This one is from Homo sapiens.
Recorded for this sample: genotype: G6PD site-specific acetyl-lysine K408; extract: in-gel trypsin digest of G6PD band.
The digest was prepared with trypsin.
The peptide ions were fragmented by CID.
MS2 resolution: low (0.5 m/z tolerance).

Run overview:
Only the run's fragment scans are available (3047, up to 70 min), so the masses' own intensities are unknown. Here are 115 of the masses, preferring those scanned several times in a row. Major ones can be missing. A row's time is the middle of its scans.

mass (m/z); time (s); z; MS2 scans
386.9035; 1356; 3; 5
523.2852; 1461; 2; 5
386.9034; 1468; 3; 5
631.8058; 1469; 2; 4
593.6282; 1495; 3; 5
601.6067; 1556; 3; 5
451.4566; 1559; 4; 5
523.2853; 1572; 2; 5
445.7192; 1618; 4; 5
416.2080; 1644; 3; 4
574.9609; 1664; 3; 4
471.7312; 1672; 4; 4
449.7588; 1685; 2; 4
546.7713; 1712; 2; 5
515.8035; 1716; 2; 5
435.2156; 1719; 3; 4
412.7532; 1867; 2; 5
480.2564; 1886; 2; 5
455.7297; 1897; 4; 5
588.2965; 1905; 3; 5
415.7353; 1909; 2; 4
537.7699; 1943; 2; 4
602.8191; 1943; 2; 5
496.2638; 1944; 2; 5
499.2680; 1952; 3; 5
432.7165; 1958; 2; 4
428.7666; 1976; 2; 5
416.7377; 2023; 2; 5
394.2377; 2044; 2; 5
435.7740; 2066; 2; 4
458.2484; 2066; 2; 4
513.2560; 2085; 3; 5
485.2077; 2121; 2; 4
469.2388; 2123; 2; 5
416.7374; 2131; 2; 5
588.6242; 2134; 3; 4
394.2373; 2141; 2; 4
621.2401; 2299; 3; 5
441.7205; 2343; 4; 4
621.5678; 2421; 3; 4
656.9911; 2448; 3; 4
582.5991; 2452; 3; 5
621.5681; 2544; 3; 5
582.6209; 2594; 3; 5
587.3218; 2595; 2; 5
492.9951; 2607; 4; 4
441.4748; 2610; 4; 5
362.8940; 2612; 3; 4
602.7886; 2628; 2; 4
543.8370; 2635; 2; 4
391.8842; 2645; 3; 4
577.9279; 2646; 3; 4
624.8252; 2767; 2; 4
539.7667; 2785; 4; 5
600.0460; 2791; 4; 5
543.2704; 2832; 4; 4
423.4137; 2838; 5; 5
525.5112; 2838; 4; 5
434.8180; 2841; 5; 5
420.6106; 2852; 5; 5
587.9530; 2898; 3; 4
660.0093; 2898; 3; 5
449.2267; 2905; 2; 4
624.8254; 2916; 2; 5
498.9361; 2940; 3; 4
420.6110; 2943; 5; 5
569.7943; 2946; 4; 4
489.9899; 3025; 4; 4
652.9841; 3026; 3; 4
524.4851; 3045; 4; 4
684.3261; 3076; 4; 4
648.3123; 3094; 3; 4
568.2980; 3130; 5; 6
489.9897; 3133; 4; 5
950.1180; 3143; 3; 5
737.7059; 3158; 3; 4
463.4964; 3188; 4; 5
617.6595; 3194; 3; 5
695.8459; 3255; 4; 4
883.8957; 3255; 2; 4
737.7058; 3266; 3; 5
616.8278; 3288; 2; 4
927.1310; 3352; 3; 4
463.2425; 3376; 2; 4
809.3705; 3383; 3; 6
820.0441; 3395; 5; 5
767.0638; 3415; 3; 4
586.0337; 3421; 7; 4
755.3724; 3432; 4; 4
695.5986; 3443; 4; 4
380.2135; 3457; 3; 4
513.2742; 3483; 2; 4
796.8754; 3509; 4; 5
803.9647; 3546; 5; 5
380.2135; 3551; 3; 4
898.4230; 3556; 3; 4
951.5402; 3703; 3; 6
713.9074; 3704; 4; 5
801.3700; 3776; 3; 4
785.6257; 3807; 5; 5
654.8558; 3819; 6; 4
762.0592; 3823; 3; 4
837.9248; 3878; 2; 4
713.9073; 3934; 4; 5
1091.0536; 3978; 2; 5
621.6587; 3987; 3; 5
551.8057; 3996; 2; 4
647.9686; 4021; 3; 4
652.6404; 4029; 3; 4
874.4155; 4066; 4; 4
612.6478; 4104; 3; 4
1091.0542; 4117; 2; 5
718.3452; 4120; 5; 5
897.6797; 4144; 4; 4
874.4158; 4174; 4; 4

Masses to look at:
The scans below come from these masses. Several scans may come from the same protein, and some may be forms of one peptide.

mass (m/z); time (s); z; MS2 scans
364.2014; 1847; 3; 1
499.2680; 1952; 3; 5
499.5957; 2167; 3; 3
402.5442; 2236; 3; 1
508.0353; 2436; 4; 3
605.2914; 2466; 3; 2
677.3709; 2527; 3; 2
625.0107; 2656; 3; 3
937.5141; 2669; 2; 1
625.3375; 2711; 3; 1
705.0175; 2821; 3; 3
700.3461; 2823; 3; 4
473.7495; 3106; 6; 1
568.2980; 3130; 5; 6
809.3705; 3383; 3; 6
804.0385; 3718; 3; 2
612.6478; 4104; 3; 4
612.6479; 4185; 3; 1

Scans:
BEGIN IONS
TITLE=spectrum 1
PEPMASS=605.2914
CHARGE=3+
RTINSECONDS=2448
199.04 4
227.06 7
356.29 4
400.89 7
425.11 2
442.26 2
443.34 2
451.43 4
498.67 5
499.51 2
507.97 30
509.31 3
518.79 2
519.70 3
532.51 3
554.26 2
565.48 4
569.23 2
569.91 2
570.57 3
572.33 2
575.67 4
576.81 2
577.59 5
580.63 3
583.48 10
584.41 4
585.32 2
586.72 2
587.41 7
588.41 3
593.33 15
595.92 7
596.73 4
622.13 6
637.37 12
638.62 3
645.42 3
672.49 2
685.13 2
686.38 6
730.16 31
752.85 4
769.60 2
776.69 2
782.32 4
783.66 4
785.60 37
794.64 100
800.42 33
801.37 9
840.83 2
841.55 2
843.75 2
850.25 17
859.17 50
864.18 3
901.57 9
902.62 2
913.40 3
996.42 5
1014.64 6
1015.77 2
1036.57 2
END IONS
Putative IDs:
#1 PEESELDLTYGNRYK [high]
Protein: Glucose-6-phosphate 1-dehydrogenase (G6PD, P11413)
Interpreted peaks: y13++ at 794.64, y14++ at 859.17, y13-H2O++ at 785.60, y6 or b7 at 800.42, y12++ at 730.16, y8++ or b9++ at 507.97, y14-H2O++ at 850.25, y5 at 637.37, y7 at 901.57, b2 at 227.06, y10++ at 622.13, y11++ at 686.38, y7++ at 451.43, b3 at 356.29, y9++ at 565.48, b8 at 913.40, b5 at 572.33, y7 isotope at 902.62, b5-H2O at 554.26

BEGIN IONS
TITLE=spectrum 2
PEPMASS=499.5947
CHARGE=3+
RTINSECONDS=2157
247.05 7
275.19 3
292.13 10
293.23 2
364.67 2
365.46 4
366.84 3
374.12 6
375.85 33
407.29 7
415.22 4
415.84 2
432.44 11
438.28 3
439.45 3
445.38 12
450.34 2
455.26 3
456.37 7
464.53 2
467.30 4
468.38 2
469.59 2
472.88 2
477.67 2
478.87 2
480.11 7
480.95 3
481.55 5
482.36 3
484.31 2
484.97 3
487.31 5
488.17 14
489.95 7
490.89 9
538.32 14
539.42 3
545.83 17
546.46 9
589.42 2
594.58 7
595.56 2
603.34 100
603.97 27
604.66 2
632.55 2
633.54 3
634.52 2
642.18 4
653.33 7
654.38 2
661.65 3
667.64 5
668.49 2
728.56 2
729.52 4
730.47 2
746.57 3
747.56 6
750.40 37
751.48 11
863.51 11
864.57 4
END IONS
Putative IDs:
#1 YKN[Deamidated]VKLPDAYER [high]
Protein: Glucose-6-phosphate 1-dehydrogenase (G6PD, P11413)
Interpreted peaks: y10++ at 603.34, y6 at 750.40, y6++ at 375.85, y9++ at 545.83, y4 at 538.32, y11+++ at 445.38, y6 isotope at 751.48, y7++ at 432.44, y7 at 863.51, b2 at 292.13, b3 at 407.29, y5 at 653.33, b6 at 747.56, y3 at 467.30, b6-H2O at 729.52, y7 isotope at 864.57, y4 isotope at 539.42, b2-NH3 at 275.19, y5 isotope at 654.38, y3 isotope at 468.38

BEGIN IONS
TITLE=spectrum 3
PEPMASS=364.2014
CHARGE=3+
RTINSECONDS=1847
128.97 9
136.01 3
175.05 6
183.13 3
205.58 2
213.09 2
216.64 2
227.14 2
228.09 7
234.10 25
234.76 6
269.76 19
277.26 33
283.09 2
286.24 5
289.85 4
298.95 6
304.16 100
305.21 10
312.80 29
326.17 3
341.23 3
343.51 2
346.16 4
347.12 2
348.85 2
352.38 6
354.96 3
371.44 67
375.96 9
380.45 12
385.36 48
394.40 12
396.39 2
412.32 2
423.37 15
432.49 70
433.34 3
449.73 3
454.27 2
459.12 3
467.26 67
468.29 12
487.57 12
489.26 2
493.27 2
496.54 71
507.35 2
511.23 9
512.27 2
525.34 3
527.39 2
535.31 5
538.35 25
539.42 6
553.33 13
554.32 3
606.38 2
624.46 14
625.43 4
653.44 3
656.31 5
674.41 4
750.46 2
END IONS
Compared with scan 2, the neutral mass is about 406.18 Da lighter. Recurring here: that scan's y3, y4, y5, y6++ and y7++. Shifted by that mass: scan 2's b6 to 341.23 (b3 here).
Putative IDs:
#1 VKLPDAYER [high]
Protein: Glucose-6-phosphate 1-dehydrogenase (G6PD, P11413)
Interpreted peaks: y2 at 304.16, y8++ at 496.54, y7++ at 432.49, y3 at 467.26, b7-H2O++ at 385.36, b5++ at 277.26, b6++ at 312.80, y4 at 538.35, y3++ at 234.10, y4++ at 269.76, y7-H2O++ at 423.37, b6 at 624.46, b5 at 553.33, y3 isotope at 468.29, b7++ at 394.40, y6++ at 375.96, b2 at 228.09, y1 at 175.05, y4 isotope at 539.42, y2-H2O at 286.24, b6 isotope at 625.43, b3 at 341.23, b5 isotope at 554.32, imm Y at 136.01, y5 at 653.44, b6-H2O at 606.38

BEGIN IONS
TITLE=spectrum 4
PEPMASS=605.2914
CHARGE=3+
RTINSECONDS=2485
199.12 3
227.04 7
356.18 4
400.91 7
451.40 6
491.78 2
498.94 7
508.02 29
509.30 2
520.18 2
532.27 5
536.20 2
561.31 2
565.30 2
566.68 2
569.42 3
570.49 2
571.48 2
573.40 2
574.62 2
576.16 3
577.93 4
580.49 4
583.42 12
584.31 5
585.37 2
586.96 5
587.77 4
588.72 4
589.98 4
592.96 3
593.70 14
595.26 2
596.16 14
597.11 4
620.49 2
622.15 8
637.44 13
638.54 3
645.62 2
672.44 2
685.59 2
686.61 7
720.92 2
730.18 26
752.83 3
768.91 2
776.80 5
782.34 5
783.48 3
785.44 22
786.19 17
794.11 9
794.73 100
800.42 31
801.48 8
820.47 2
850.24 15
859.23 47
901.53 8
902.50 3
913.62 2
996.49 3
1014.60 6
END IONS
The same precursor as scan 1. Recurring here: scan 1's y5, y7, y7++, y10++, y11++, y12++, y13++ and y14++.
Putative IDs:
#1 PEESELDLTYGNRYK [high]
Protein: Glucose-6-phosphate 1-dehydrogenase (G6PD, P11413)
Interpreted peaks: y13++ at 794.73, y14++ at 859.23, b7 or y6 at 800.42, y8++ or b9++ at 508.02, y12++ at 730.18, y13-H2O++ at 785.44, y14-H2O++ at 850.24, y5 at 637.44, y10++ at 622.15, y7 at 901.53, y11++ at 686.61, y7++ at 451.40, b3 at 356.18, y7 isotope at 902.50, y5 isotope at 638.54, b8 at 913.62

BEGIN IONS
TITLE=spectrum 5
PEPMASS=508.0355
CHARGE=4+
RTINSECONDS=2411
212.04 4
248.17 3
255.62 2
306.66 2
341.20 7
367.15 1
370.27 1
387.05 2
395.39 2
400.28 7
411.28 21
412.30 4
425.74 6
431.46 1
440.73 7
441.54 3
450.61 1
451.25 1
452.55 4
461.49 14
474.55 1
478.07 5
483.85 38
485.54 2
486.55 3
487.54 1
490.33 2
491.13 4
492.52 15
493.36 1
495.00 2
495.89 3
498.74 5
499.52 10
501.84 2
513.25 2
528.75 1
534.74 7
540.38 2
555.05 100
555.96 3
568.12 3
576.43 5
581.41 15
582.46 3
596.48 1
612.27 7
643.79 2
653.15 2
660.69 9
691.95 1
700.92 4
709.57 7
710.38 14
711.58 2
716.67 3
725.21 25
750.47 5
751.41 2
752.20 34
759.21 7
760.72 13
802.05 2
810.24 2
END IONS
Putative IDs:
#1 RNELVIRVQPNEAVYTK [high]
Protein: Glucose-6-phosphate 1-dehydrogenase (G6PD, P11413)
Interpreted peaks: b9++ at 555.05, b12+++ at 483.85, b12++ at 725.21, y3 at 411.28, y5 at 581.41, y8++ at 461.49, y6 at 710.38, b13++ at 760.72, b11++ at 660.69, b5 at 612.27, b3 at 400.28, y12++ at 709.57, y13++ at 759.21, y3 isotope at 412.30, y5 isotope at 582.46, y2 at 248.17, b4 at 513.25, y6 isotope at 711.58

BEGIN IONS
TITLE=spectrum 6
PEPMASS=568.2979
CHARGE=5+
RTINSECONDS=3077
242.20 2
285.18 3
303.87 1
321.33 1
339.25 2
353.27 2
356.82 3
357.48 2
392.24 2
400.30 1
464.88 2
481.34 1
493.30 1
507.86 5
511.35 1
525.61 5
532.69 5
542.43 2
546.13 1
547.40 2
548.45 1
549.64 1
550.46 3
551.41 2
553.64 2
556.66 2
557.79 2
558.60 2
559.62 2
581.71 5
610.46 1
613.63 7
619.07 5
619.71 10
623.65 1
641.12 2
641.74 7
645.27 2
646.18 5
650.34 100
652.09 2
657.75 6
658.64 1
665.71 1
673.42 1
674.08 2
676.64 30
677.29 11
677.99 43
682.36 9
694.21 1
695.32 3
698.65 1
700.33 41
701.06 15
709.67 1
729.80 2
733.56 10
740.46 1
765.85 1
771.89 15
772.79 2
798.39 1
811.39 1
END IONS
Putative IDs:
#1 LQFHDVAGDIFHQQC[Propionamide]KRNELVIR [low]
Protein: Glucose-6-phosphate 1-dehydrogenase (G6PD, P11413), if the peptide is right
Interpreted peaks: y17+++ at 700.33, y16+++ at 676.64, y19+++ at 771.89

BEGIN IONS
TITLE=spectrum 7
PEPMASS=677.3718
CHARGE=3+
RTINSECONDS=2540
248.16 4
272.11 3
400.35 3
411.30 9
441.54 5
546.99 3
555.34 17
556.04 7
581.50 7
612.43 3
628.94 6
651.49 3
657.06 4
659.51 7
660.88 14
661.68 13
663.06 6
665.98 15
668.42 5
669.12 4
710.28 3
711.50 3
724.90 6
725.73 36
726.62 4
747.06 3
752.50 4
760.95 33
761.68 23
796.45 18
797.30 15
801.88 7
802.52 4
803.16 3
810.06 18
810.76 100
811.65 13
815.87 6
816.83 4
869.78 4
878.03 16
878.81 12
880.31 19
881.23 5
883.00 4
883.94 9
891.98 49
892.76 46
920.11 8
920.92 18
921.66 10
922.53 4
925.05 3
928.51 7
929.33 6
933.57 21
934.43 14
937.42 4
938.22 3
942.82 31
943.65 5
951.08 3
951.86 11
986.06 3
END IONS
Compared with scan 5, this peptide measures about 0.98 Da heavier. The peaks in common include that scan's b9++, b11++, b13++, y2, y3 and y6.
Putative IDs:
#1 RN[Deamidated]ELVIRVQPNEAVYTK [medium]
#2 RNELVIRVQ[Deamidated]PNEAVYTK [very low]
Localization is not certain.
Protein: Glucose-6-phosphate 1-dehydrogenase (G6PD, P11413), if the peptide is right
Interpreted peaks, taking the likeliest candidate: b14++ at 810.76, b15++ at 891.98, b12++ at 725.73, b13++ at 760.95, b16++ at 942.82, b16-H2O++ at 933.57, y15++ at 880.31, b9++ at 555.34, b11++ at 660.88, y8 at 921.66, y3 at 411.30, y2 at 248.16, y8 isotope at 922.53, b2 at 272.11, y6 at 710.28

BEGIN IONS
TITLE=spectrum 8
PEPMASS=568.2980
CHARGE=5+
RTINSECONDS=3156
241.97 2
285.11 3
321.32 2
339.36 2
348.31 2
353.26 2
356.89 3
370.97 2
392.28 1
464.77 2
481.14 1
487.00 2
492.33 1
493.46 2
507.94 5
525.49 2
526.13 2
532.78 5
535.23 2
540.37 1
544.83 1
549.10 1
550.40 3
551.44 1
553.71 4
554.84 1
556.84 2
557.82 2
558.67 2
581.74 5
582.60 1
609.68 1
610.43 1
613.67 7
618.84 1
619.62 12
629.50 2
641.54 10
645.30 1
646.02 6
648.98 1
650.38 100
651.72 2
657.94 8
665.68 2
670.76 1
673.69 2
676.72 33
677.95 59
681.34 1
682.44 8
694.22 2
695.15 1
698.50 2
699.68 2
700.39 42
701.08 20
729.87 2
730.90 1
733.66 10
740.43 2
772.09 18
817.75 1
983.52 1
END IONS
Putative IDs:
#1 LQFHDVAGDIFHQQC[Propionamide]KRNELVIR [low]
Protein: Glucose-6-phosphate 1-dehydrogenase (G6PD, P11413), if the peptide is right
Interpreted peaks: y17+++ at 700.39, y16+++ at 676.72, b5 or b16-NH3+++ at 641.54, b4 at 526.13

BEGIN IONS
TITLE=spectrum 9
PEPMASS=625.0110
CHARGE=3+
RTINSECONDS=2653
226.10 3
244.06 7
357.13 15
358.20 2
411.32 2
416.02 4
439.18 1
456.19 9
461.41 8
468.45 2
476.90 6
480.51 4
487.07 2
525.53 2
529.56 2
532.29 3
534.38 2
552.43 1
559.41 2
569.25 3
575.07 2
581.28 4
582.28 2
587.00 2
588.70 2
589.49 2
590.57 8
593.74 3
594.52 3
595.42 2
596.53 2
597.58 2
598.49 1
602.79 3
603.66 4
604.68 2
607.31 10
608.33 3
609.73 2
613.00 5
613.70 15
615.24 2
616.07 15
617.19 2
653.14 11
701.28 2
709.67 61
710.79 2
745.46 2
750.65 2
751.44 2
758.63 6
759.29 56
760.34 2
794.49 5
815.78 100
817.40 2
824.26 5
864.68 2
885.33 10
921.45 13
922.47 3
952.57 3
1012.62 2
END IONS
Compared with scan 5, this peptide measures about 156.10 Da lighter. Shared peaks include scan 5's y5, y8++, y12++ and y13++. Shifted by that mass, divided by the ion's charge: that scan's b3 to 244.06 (b2 here), b4 to 357.13 (b3 here), b5 to 456.19 (b4 here), b9++ to 476.90 (b8++ here).
Putative IDs:
#1 NELVIRVQPNEAVYTK [high]
Protein: Glucose-6-phosphate 1-dehydrogenase (G6PD, P11413)
Interpreted peaks: y14++ at 815.78, y12++ at 709.67, y13++ at 759.29, b3 at 357.13, y8 at 921.45, y11++ at 653.14, b4 at 456.19, y8++ at 461.41, b2 at 244.06, b8++ at 476.90, y5 at 581.28, b2-H2O at 226.10, b8 at 952.57, b5 at 569.25, y8 isotope at 922.47, b3 isotope at 358.20

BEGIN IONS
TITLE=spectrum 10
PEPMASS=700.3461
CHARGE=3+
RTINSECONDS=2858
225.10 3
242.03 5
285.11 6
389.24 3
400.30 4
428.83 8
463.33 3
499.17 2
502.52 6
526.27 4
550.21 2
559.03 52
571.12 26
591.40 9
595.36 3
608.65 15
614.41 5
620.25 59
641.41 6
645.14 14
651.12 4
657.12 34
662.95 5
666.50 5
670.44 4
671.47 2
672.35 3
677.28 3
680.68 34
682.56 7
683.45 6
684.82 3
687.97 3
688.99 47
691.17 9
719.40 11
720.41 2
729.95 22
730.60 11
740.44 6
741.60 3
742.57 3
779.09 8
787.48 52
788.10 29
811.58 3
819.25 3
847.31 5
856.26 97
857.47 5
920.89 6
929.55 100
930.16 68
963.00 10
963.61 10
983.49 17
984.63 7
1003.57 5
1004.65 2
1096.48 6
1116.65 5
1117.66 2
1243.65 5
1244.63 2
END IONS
Putative IDs:
#1 LQFHDVAGDIFHQQC[Carbamidomethyl]KR [high]
Protein: Glucose-6-phosphate 1-dehydrogenase (G6PD, P11413)
Interpreted peaks: y15++ at 929.55, y6 or y14++ at 856.26, y15+++ at 620.25, y13++ at 787.48, y8++ at 559.03, y11++ at 680.68, y14+++ at 571.12, y12++ at 729.95, b9 at 983.49, y10++ at 645.14, y5 at 719.40, b16++ at 963.00, b12++ at 691.17, y4 at 591.40, y6++ at 428.83, b9 isotope at 984.63, b6 at 740.44, b5 at 641.41, b10 at 1096.48, y8 at 1116.65, y7 at 1003.57, b11 at 1243.65, b4 at 526.27, y3 at 463.33, b7 at 811.58, b3 at 389.24, b6 isotope at 741.60, b2-NH3 at 225.10, y5 isotope at 720.41, y8 isotope at 1117.66, b11 isotope at 1244.63, y7 isotope at 1004.65

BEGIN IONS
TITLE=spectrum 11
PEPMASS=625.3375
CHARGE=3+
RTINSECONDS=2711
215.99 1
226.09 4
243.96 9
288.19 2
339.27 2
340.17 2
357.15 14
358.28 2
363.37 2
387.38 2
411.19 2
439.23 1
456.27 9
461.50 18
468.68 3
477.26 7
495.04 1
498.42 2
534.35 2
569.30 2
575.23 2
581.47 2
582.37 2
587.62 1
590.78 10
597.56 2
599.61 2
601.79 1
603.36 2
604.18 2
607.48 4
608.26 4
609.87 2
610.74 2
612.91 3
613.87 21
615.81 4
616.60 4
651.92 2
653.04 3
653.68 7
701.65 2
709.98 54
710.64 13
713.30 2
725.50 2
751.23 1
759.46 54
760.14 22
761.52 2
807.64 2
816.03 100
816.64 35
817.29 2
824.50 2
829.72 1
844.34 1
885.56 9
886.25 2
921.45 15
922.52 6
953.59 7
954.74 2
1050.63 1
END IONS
Compared with scan 9, the neutral mass is about 0.98 Da heavier. Shared peaks include scan 9's b3, b4, b8++, y8, y8++, y12++, y13++ and y14++.
Putative IDs:
#1 NELVIRVQ[Deamidated]PNEAVYTK [fairly high]
Protein: Glucose-6-phosphate 1-dehydrogenase (G6PD, P11413)
Interpreted peaks: y14++ at 816.03, y12++ at 709.98, y13++ at 759.46, y8++ at 461.50, y8 at 921.45, b3 at 357.15, b4 at 456.27, b2 at 243.96, b8++ at 477.26, y11++ at 653.68, b8 at 953.59, y8 isotope at 922.52, b2-H2O at 226.09, b6 at 725.50, y3 at 411.19, b8 isotope at 954.74, b3 isotope at 358.28

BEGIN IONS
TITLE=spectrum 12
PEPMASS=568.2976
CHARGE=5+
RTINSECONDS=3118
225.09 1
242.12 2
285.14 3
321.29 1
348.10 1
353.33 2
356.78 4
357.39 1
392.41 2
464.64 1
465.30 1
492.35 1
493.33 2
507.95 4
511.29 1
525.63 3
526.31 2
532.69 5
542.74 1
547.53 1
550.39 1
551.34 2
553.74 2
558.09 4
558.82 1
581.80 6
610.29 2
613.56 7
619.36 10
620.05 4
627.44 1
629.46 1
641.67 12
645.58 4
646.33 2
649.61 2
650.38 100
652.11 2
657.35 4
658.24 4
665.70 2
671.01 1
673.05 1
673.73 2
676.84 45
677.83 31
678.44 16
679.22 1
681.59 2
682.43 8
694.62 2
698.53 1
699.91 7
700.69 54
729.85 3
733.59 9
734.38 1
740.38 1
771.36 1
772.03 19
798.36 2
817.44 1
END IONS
Putative IDs:
#1 LQFHDVAGDIFHQQC[Carbamidomethyl]KRNE[Methyl]LVIR [very low]
#2 LQFHDVAGDIFHQQC[Carbamidomethyl]K[Methyl]RNELVIR [very low]
#3 LQFHDVAGDIFHQQC[Carbamidomethyl]KR[Methyl]NELVIR [very low]
#4 LQFHDVAGD[Methyl]IFHQQC[Carbamidomethyl]KRNELVIR [very low]
Localization is not certain.
Protein: Glucose-6-phosphate 1-dehydrogenase (G6PD, P11413)
Interpreted peaks, taking the likeliest candidate: y16+++ at 676.84, y14+++ at 619.36, b4 at 526.31

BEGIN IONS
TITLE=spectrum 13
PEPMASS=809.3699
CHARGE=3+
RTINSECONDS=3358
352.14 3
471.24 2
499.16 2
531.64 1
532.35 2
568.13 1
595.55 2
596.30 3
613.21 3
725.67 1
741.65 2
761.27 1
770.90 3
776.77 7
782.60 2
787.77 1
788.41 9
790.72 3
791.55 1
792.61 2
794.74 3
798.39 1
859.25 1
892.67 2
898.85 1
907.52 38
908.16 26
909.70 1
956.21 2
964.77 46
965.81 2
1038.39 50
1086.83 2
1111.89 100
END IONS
Putative IDs:
#1 GM[Oxidation]FFNPEESELDLTYGNRYK [fairly high]
Protein: Glucose-6-phosphate 1-dehydrogenase (G6PD, P11413)
Interpreted peaks: y18++ at 1111.89, y17++ or b9-NH3 at 1038.39, y16++ at 964.77, y15++ at 907.52, b5-NH3 at 596.30, b5 at 613.21, b3 at 352.14, y19+++ at 790.72, y13++ at 794.74, b4 at 499.16, y18+++ at 741.65, a4 at 471.24

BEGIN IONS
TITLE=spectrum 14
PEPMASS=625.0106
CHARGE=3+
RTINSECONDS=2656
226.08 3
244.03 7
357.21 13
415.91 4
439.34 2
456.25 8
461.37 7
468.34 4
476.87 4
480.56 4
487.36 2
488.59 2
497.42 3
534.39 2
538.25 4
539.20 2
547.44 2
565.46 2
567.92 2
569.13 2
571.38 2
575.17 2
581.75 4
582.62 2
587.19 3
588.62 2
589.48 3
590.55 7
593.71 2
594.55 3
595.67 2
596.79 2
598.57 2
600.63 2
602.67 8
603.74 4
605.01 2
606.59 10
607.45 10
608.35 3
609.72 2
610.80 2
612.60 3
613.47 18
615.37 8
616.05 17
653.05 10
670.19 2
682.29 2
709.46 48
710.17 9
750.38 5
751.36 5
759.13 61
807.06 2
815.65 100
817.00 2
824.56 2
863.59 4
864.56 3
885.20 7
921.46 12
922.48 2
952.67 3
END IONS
Same precursor as scan 9 and at about the same time. Recurring here: that scan's b8, b8++, y8, y8++, y11++, y12++, y13++ and y14++.
Putative IDs:
#1 NELVIRVQPNEAVYTK [high]
Protein: Glucose-6-phosphate 1-dehydrogenase (G6PD, P11413)
Interpreted peaks: y14++ at 815.65, y13++ at 759.13, y12++ at 709.46, b3 at 357.21, y8 at 921.46, y11++ at 653.05, b4 at 456.25, b2 at 244.03, y8++ at 461.37, b8++ at 476.87, b2-H2O at 226.08, b8 at 952.67, y8 isotope at 922.48

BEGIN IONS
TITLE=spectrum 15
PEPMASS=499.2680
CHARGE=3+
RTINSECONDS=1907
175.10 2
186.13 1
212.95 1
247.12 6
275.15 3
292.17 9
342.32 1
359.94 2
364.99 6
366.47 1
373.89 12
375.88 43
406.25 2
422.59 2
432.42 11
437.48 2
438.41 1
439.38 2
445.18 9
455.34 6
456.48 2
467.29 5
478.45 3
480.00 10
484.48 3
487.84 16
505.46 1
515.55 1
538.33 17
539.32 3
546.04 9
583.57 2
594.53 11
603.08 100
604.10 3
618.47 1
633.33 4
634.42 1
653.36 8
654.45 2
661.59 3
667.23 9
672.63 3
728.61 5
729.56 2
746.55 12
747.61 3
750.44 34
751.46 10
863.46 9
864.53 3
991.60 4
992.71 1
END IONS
Compared with scan 2, the neutral mass is about 0.98 Da lighter. The peaks in common include scan 2's y5, y6, y6++, y7, y7++, y9++, y10++ and y11+++.
Putative IDs:
#1 YKNVKLPDAYER [high]
Protein: Glucose-6-phosphate 1-dehydrogenase (G6PD, P11413)
Interpreted peaks: y10++ at 603.08, y6++ at 375.88, y6 at 750.44, y4 at 538.33, b6 at 746.55, b6++ at 373.89, y7++ at 432.42, y6 isotope at 751.46, b8++ at 480.00, b2 at 292.17, y11+++ at 445.18, y11++ at 667.23, y9++ at 546.04, y7 at 863.46, y5 at 653.36, b6-H2O at 728.61, y3 at 467.29, b5 at 633.33, y8 at 991.60, b6 isotope at 747.61, b11++ at 661.59, y7 isotope at 864.53, y4 isotope at 539.32, b2-NH3 at 275.15, b6-H2O isotope at 729.56, y5 isotope at 654.45, b5 isotope at 634.42, y8 isotope at 992.71

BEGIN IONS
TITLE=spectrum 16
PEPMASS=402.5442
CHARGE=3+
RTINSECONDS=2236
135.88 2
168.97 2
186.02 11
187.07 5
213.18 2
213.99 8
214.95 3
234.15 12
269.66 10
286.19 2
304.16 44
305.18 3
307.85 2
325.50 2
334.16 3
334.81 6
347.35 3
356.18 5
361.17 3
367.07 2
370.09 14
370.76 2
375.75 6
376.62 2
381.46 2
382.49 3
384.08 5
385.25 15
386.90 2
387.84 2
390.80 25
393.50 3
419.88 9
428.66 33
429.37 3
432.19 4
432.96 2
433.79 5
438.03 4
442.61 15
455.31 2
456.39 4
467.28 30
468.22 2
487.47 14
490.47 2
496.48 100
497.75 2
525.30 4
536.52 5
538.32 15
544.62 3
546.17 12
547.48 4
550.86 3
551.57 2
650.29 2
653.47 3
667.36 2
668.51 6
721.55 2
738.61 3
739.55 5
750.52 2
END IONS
Compared with scan 2, this peptide measures about 291.15 Da lighter. Recurring here: that scan's y3, y4, y5, y6++ and y9++. Moved by the same mass: scan 2's b6 to 456.39 (b4 here).
Putative IDs:
#1 N[Deamidated]VKLPDAYER [fairly high]
Protein: Glucose-6-phosphate 1-dehydrogenase (G6PD, P11413)
Interpreted peaks: y8++ at 496.48, y2 at 304.16, y3 at 467.28, y4 at 538.32, b7++ at 370.09, y8-H2O++ at 487.47, y9++ at 546.17, y3++ at 234.15, y4++ at 269.66, y6++ at 375.75, b6++ at 334.81, b6 at 668.51, b7 at 739.55, b4 at 456.39, y5 at 653.47, y3 isotope at 468.22, y2-H2O at 286.19

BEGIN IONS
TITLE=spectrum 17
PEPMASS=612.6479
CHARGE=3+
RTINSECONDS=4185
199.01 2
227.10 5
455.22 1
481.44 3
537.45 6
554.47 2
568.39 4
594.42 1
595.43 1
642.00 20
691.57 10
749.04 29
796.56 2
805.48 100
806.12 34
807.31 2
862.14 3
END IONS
Putative IDs:
#1 LILDVFC[Propionamide]GSQMHFVR [fairly high]
Protein: Glucose-6-phosphate 1-dehydrogenase (G6PD, P11413)
Interpreted peaks: y13++ at 805.48, y12++ at 749.04, y10++ at 642.00, y11++ at 691.57, y13+++ at 537.45, b2 at 227.10, y9++ at 568.39, y8++ at 481.44, y14++ at 862.14, a2 at 199.01, b5 at 554.47, b4 at 455.22

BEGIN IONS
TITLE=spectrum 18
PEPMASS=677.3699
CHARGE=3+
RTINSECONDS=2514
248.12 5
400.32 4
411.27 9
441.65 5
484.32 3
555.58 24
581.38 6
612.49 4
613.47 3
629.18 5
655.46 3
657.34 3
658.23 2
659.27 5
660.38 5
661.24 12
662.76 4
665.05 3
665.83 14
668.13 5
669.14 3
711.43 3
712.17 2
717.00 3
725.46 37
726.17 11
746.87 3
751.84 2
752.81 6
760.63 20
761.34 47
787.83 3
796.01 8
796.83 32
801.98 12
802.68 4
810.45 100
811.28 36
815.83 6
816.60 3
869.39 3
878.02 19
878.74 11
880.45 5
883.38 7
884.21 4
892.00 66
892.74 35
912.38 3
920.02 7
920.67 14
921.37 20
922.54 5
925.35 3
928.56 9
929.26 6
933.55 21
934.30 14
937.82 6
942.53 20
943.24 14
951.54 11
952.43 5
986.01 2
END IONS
Putative IDs:
#1 RN[Deamidated]ELVIRVQPNEAVYTK [low]
#2 RNELVIRVQ[Deamidated]PNEAVYTK [very low]
Localization is not certain.
Protein: Glucose-6-phosphate 1-dehydrogenase (G6PD, P11413), if the peptide is right
Interpreted peaks, taking the likeliest candidate: b14++ at 810.45, b15++ at 892.00, b13++ at 761.34, b12++ at 725.46, b9++ at 555.58, b16-H2O++ at 933.55, y8 at 921.37, b16++ at 942.53, b11++ at 661.24, b6 at 726.17, y16-H2O++ at 928.56, y3 at 411.27, y8 isotope at 922.54, y2 at 248.12

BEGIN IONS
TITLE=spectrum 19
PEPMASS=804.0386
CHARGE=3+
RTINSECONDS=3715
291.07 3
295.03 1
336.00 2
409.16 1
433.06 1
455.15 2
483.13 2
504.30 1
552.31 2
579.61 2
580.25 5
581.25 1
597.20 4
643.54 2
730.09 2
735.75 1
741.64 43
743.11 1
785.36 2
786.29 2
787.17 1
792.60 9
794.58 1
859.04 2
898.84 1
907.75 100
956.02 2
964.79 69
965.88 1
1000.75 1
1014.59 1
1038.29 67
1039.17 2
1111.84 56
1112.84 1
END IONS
Relative to scan 13, this peptide measures about 15.99 Da lighter. Shared peaks include that scan's y15++, y16++, y18++ and y18+++. Moved by the same mass: that scan's b4 to 483.13, b5 to 597.20.
Putative IDs:
#1 GMFFNPEESELDLTYGNRYK [high]
Protein: Glucose-6-phosphate 1-dehydrogenase (G6PD, P11413)
Interpreted peaks: y15++ at 907.75, y16++ at 964.79, y17++ at 1038.29, y18++ at 1111.84, y18+++ at 741.64, y4 at 580.25, b5 at 597.20, y4++ at 291.07, b4 at 483.13, y16+++ at 643.54, y4 isotope at 581.25

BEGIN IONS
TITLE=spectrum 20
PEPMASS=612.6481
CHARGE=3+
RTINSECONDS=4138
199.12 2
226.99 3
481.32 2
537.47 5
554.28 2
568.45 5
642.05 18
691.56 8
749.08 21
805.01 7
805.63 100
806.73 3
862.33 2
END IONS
The same precursor as scan 17. Recurring here: that scan's b2, b5, y9++, y10++, y11++, y12++ and y13++.
Putative IDs:
#1 LILDVFC[Propionamide]GSQMHFVR [fairly high]
Protein: Glucose-6-phosphate 1-dehydrogenase (G6PD, P11413)
Interpreted peaks: y13++ at 805.63, y12++ at 749.08, y10++ at 642.05, y11++ at 691.56, y9++ at 568.45, b2 at 226.99, b5 at 554.28, a2 at 199.12

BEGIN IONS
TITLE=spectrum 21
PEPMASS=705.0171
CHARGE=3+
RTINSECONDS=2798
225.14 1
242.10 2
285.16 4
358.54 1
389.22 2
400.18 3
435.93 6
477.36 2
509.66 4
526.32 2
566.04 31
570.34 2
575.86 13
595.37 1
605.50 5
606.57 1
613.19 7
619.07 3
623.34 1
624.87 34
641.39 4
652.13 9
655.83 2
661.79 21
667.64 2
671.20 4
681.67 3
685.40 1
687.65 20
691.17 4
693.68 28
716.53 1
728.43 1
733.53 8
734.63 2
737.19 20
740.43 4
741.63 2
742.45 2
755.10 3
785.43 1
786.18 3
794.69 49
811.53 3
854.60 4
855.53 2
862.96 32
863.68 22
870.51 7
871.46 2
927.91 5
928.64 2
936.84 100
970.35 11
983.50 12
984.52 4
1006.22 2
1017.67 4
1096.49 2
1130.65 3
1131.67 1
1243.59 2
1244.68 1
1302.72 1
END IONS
Compared with scan 10, the neutral mass is about 14.01 Da heavier. The peaks in common include that scan's b4, b5, b6, b7, b9, b10, b11 and b12++. Shifted by that mass, divided by the ion's charge: that scan's b16++ to 970.35, y4 to 605.50, y5 to 733.53, y6++ to 435.93, y7 to 1017.67.
Putative IDs:
#1 LQFHDVAGDIFHQQC[Propionamide]KR [medium]
Protein: Glucose-6-phosphate 1-dehydrogenase (G6PD, P11413), if the peptide is right
Interpreted peaks: y15++ at 936.84, y13++ at 794.69, y15+++ at 624.87, y14++ at 862.96, y8++ at 566.04, y16-H2O+++ or y16-NH3+++ at 661.79, y12++ at 737.19, y11++ at 687.65, y14+++ at 575.86, b9 at 983.50, b16++ at 970.35, y10++ at 652.13, y5 at 733.53, y6 at 870.51, y6++ at 435.93, y4 at 605.50, b5 at 641.39, b9 isotope at 984.52, y7 at 1017.67, b6 at 740.43, b12++ at 691.17, y8 at 1130.65, b13++ at 755.10, b7 at 811.53, b4 at 526.32, b11 at 1243.59, b3 at 389.22, b2 at 242.10, b10 at 1096.49, y16+++ at 667.64, y6 isotope at 871.46, b6 isotope at 741.63, y5 isotope at 734.63, y8 isotope at 1131.67, y10 at 1302.72, b11 isotope at 1244.68, y4 isotope at 606.57

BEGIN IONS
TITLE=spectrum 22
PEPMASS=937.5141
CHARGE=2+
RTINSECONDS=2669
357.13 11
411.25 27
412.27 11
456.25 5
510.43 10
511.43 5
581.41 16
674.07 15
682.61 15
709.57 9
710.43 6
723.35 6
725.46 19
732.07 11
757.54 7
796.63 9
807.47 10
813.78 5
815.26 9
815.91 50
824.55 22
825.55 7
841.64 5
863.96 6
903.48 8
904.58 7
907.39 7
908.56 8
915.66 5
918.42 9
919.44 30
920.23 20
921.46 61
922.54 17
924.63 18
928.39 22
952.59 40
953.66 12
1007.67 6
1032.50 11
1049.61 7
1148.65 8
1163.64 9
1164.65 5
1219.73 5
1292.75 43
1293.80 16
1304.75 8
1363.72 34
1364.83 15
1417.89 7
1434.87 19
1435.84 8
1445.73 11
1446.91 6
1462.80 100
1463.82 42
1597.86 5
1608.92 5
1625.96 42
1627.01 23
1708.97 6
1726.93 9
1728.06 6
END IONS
Putative IDs:
#1 NELVIRVQPNEAVYTK picked at isotope +1 [high]
Protein: Glucose-6-phosphate 1-dehydrogenase (G6PD, P11413)
Interpreted peaks: b13 at 1462.80, y8 at 921.46, y14++ at 815.91, b11 at 1292.75, b13 isotope at 1463.82, b14 at 1625.96, b8 at 952.59, b12 at 1363.72, y3 at 411.25, b14 isotope at 1627.01, b7 or y7 at 824.55, b6 at 725.46, a13 at 1434.87, a8 at 924.63, y8 isotope at 922.54, b11 isotope at 1293.80, y5 at 581.41, b12++ at 682.61, b12 isotope at 1364.83, b8 isotope at 953.66, b13-NH3 at 1445.73, b3 at 357.13, y9-NH3 at 1032.50, b13++ at 732.07, b7-NH3 or y7-NH3 at 807.47, y4 at 510.43, b15 at 1726.93, a7 at 796.63, b10 at 1163.64, y12++ at 709.57, y8-H2O at 903.48, y10 at 1148.65, y11 at 1304.75, y12 at 1417.89, b15 isotope at 1728.06, b15++ at 863.96, b13-NH3 isotope at 1446.91, b15-H2O at 1708.97, y6 at 710.43, b14-NH3 at 1608.92, a14 at 1597.86, b10 isotope at 1164.65, b4 at 456.25

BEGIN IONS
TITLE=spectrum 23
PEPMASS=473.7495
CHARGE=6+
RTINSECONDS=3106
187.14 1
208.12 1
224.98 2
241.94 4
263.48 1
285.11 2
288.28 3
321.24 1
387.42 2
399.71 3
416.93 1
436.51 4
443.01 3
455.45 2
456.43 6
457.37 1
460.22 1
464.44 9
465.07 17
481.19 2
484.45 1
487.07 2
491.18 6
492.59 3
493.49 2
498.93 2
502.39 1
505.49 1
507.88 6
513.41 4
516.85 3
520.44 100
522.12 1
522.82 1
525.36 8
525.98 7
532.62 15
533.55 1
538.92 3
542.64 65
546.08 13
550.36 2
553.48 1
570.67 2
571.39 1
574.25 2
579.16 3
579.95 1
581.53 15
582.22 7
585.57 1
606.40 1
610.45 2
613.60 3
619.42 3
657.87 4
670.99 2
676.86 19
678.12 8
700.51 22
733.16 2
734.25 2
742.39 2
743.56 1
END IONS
Putative IDs:
#1 LQFHDVAGDIFHQQC[Carbamidomethyl]KRNE[Methyl]LVIR [very low]
#2 LQFHDVAGDIFHQQC[Carbamidomethyl]KR[Methyl]NELVIR [very low]
#3 LQFHDVAGDIFHQQC[Carbamidomethyl]K[Methyl]RNELVIR [very low]
#4 LQFHDVAGD[Methyl]IFHQQC[Carbamidomethyl]KRNELVIR [very low]
Localization is not certain.
Protein: Glucose-6-phosphate 1-dehydrogenase (G6PD, P11413), if the peptide is right
Interpreted peaks, taking the likeliest candidate: y13+++ at 581.53, y12+++ at 532.62, b14+++ at 546.08, b4 at 525.98, b2 at 241.94, b2-NH3 at 224.98

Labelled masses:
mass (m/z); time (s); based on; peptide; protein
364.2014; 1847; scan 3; VKLPDAYER; G6PD
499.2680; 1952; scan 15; YKNVKLPDAYER; G6PD
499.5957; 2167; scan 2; YKN[Deamidated]VKLPDAYER; G6PD
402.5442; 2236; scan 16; N[Deamidated]VKLPDAYER; G6PD
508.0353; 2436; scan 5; RNELVIRVQPNEAVYTK; G6PD
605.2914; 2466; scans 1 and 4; PEESELDLTYGNRYK; G6PD
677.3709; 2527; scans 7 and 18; RN[Deamidated]ELVIRVQPNEAVYTK (uncertain); G6PD, if the peptide is right
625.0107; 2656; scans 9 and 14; NELVIRVQPNEAVYTK; G6PD
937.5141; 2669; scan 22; NELVIRVQPNEAVYTK picked at isotope +1; G6PD
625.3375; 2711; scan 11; NELVIRVQ[Deamidated]PNEAVYTK; G6PD
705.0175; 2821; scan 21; LQFHDVAGDIFHQQC[Propionamide]KR (uncertain); G6PD, if the peptide is right
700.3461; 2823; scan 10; LQFHDVAGDIFHQQC[Carbamidomethyl]KR; G6PD
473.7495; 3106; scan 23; LQFHDVAGDIFHQQC[Carbamidomethyl]KRNE[Methyl]LVIR (only a guess); G6PD, if the peptide is right
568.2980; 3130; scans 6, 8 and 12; LQFHDVAGDIFHQQC[Propionamide]KRNELVIR (uncertain); G6PD, if the peptide is right
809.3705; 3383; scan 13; GM[Oxidation]FFNPEESELDLTYGNRYK; G6PD
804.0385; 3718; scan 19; GMFFNPEESELDLTYGNRYK; G6PD
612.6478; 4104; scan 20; LILDVFC[Propionamide]GSQMHFVR; G6PD
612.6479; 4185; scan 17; LILDVFC[Propionamide]GSQMHFVR; G6PD

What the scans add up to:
- Scans 1, 2, 3, 4, 5, 9, 10, 11, 12, 13, 14, 15, 16, 17, 19, 20 and 22: 10 peptides of Glucose-6-phosphate 1-dehydrogenase (G6PD, P11413). These scans cover residues 371-403 and 410-454 of its 515 residues. Scans 6, 7, 8, 18, 21 and 23 may belong here too.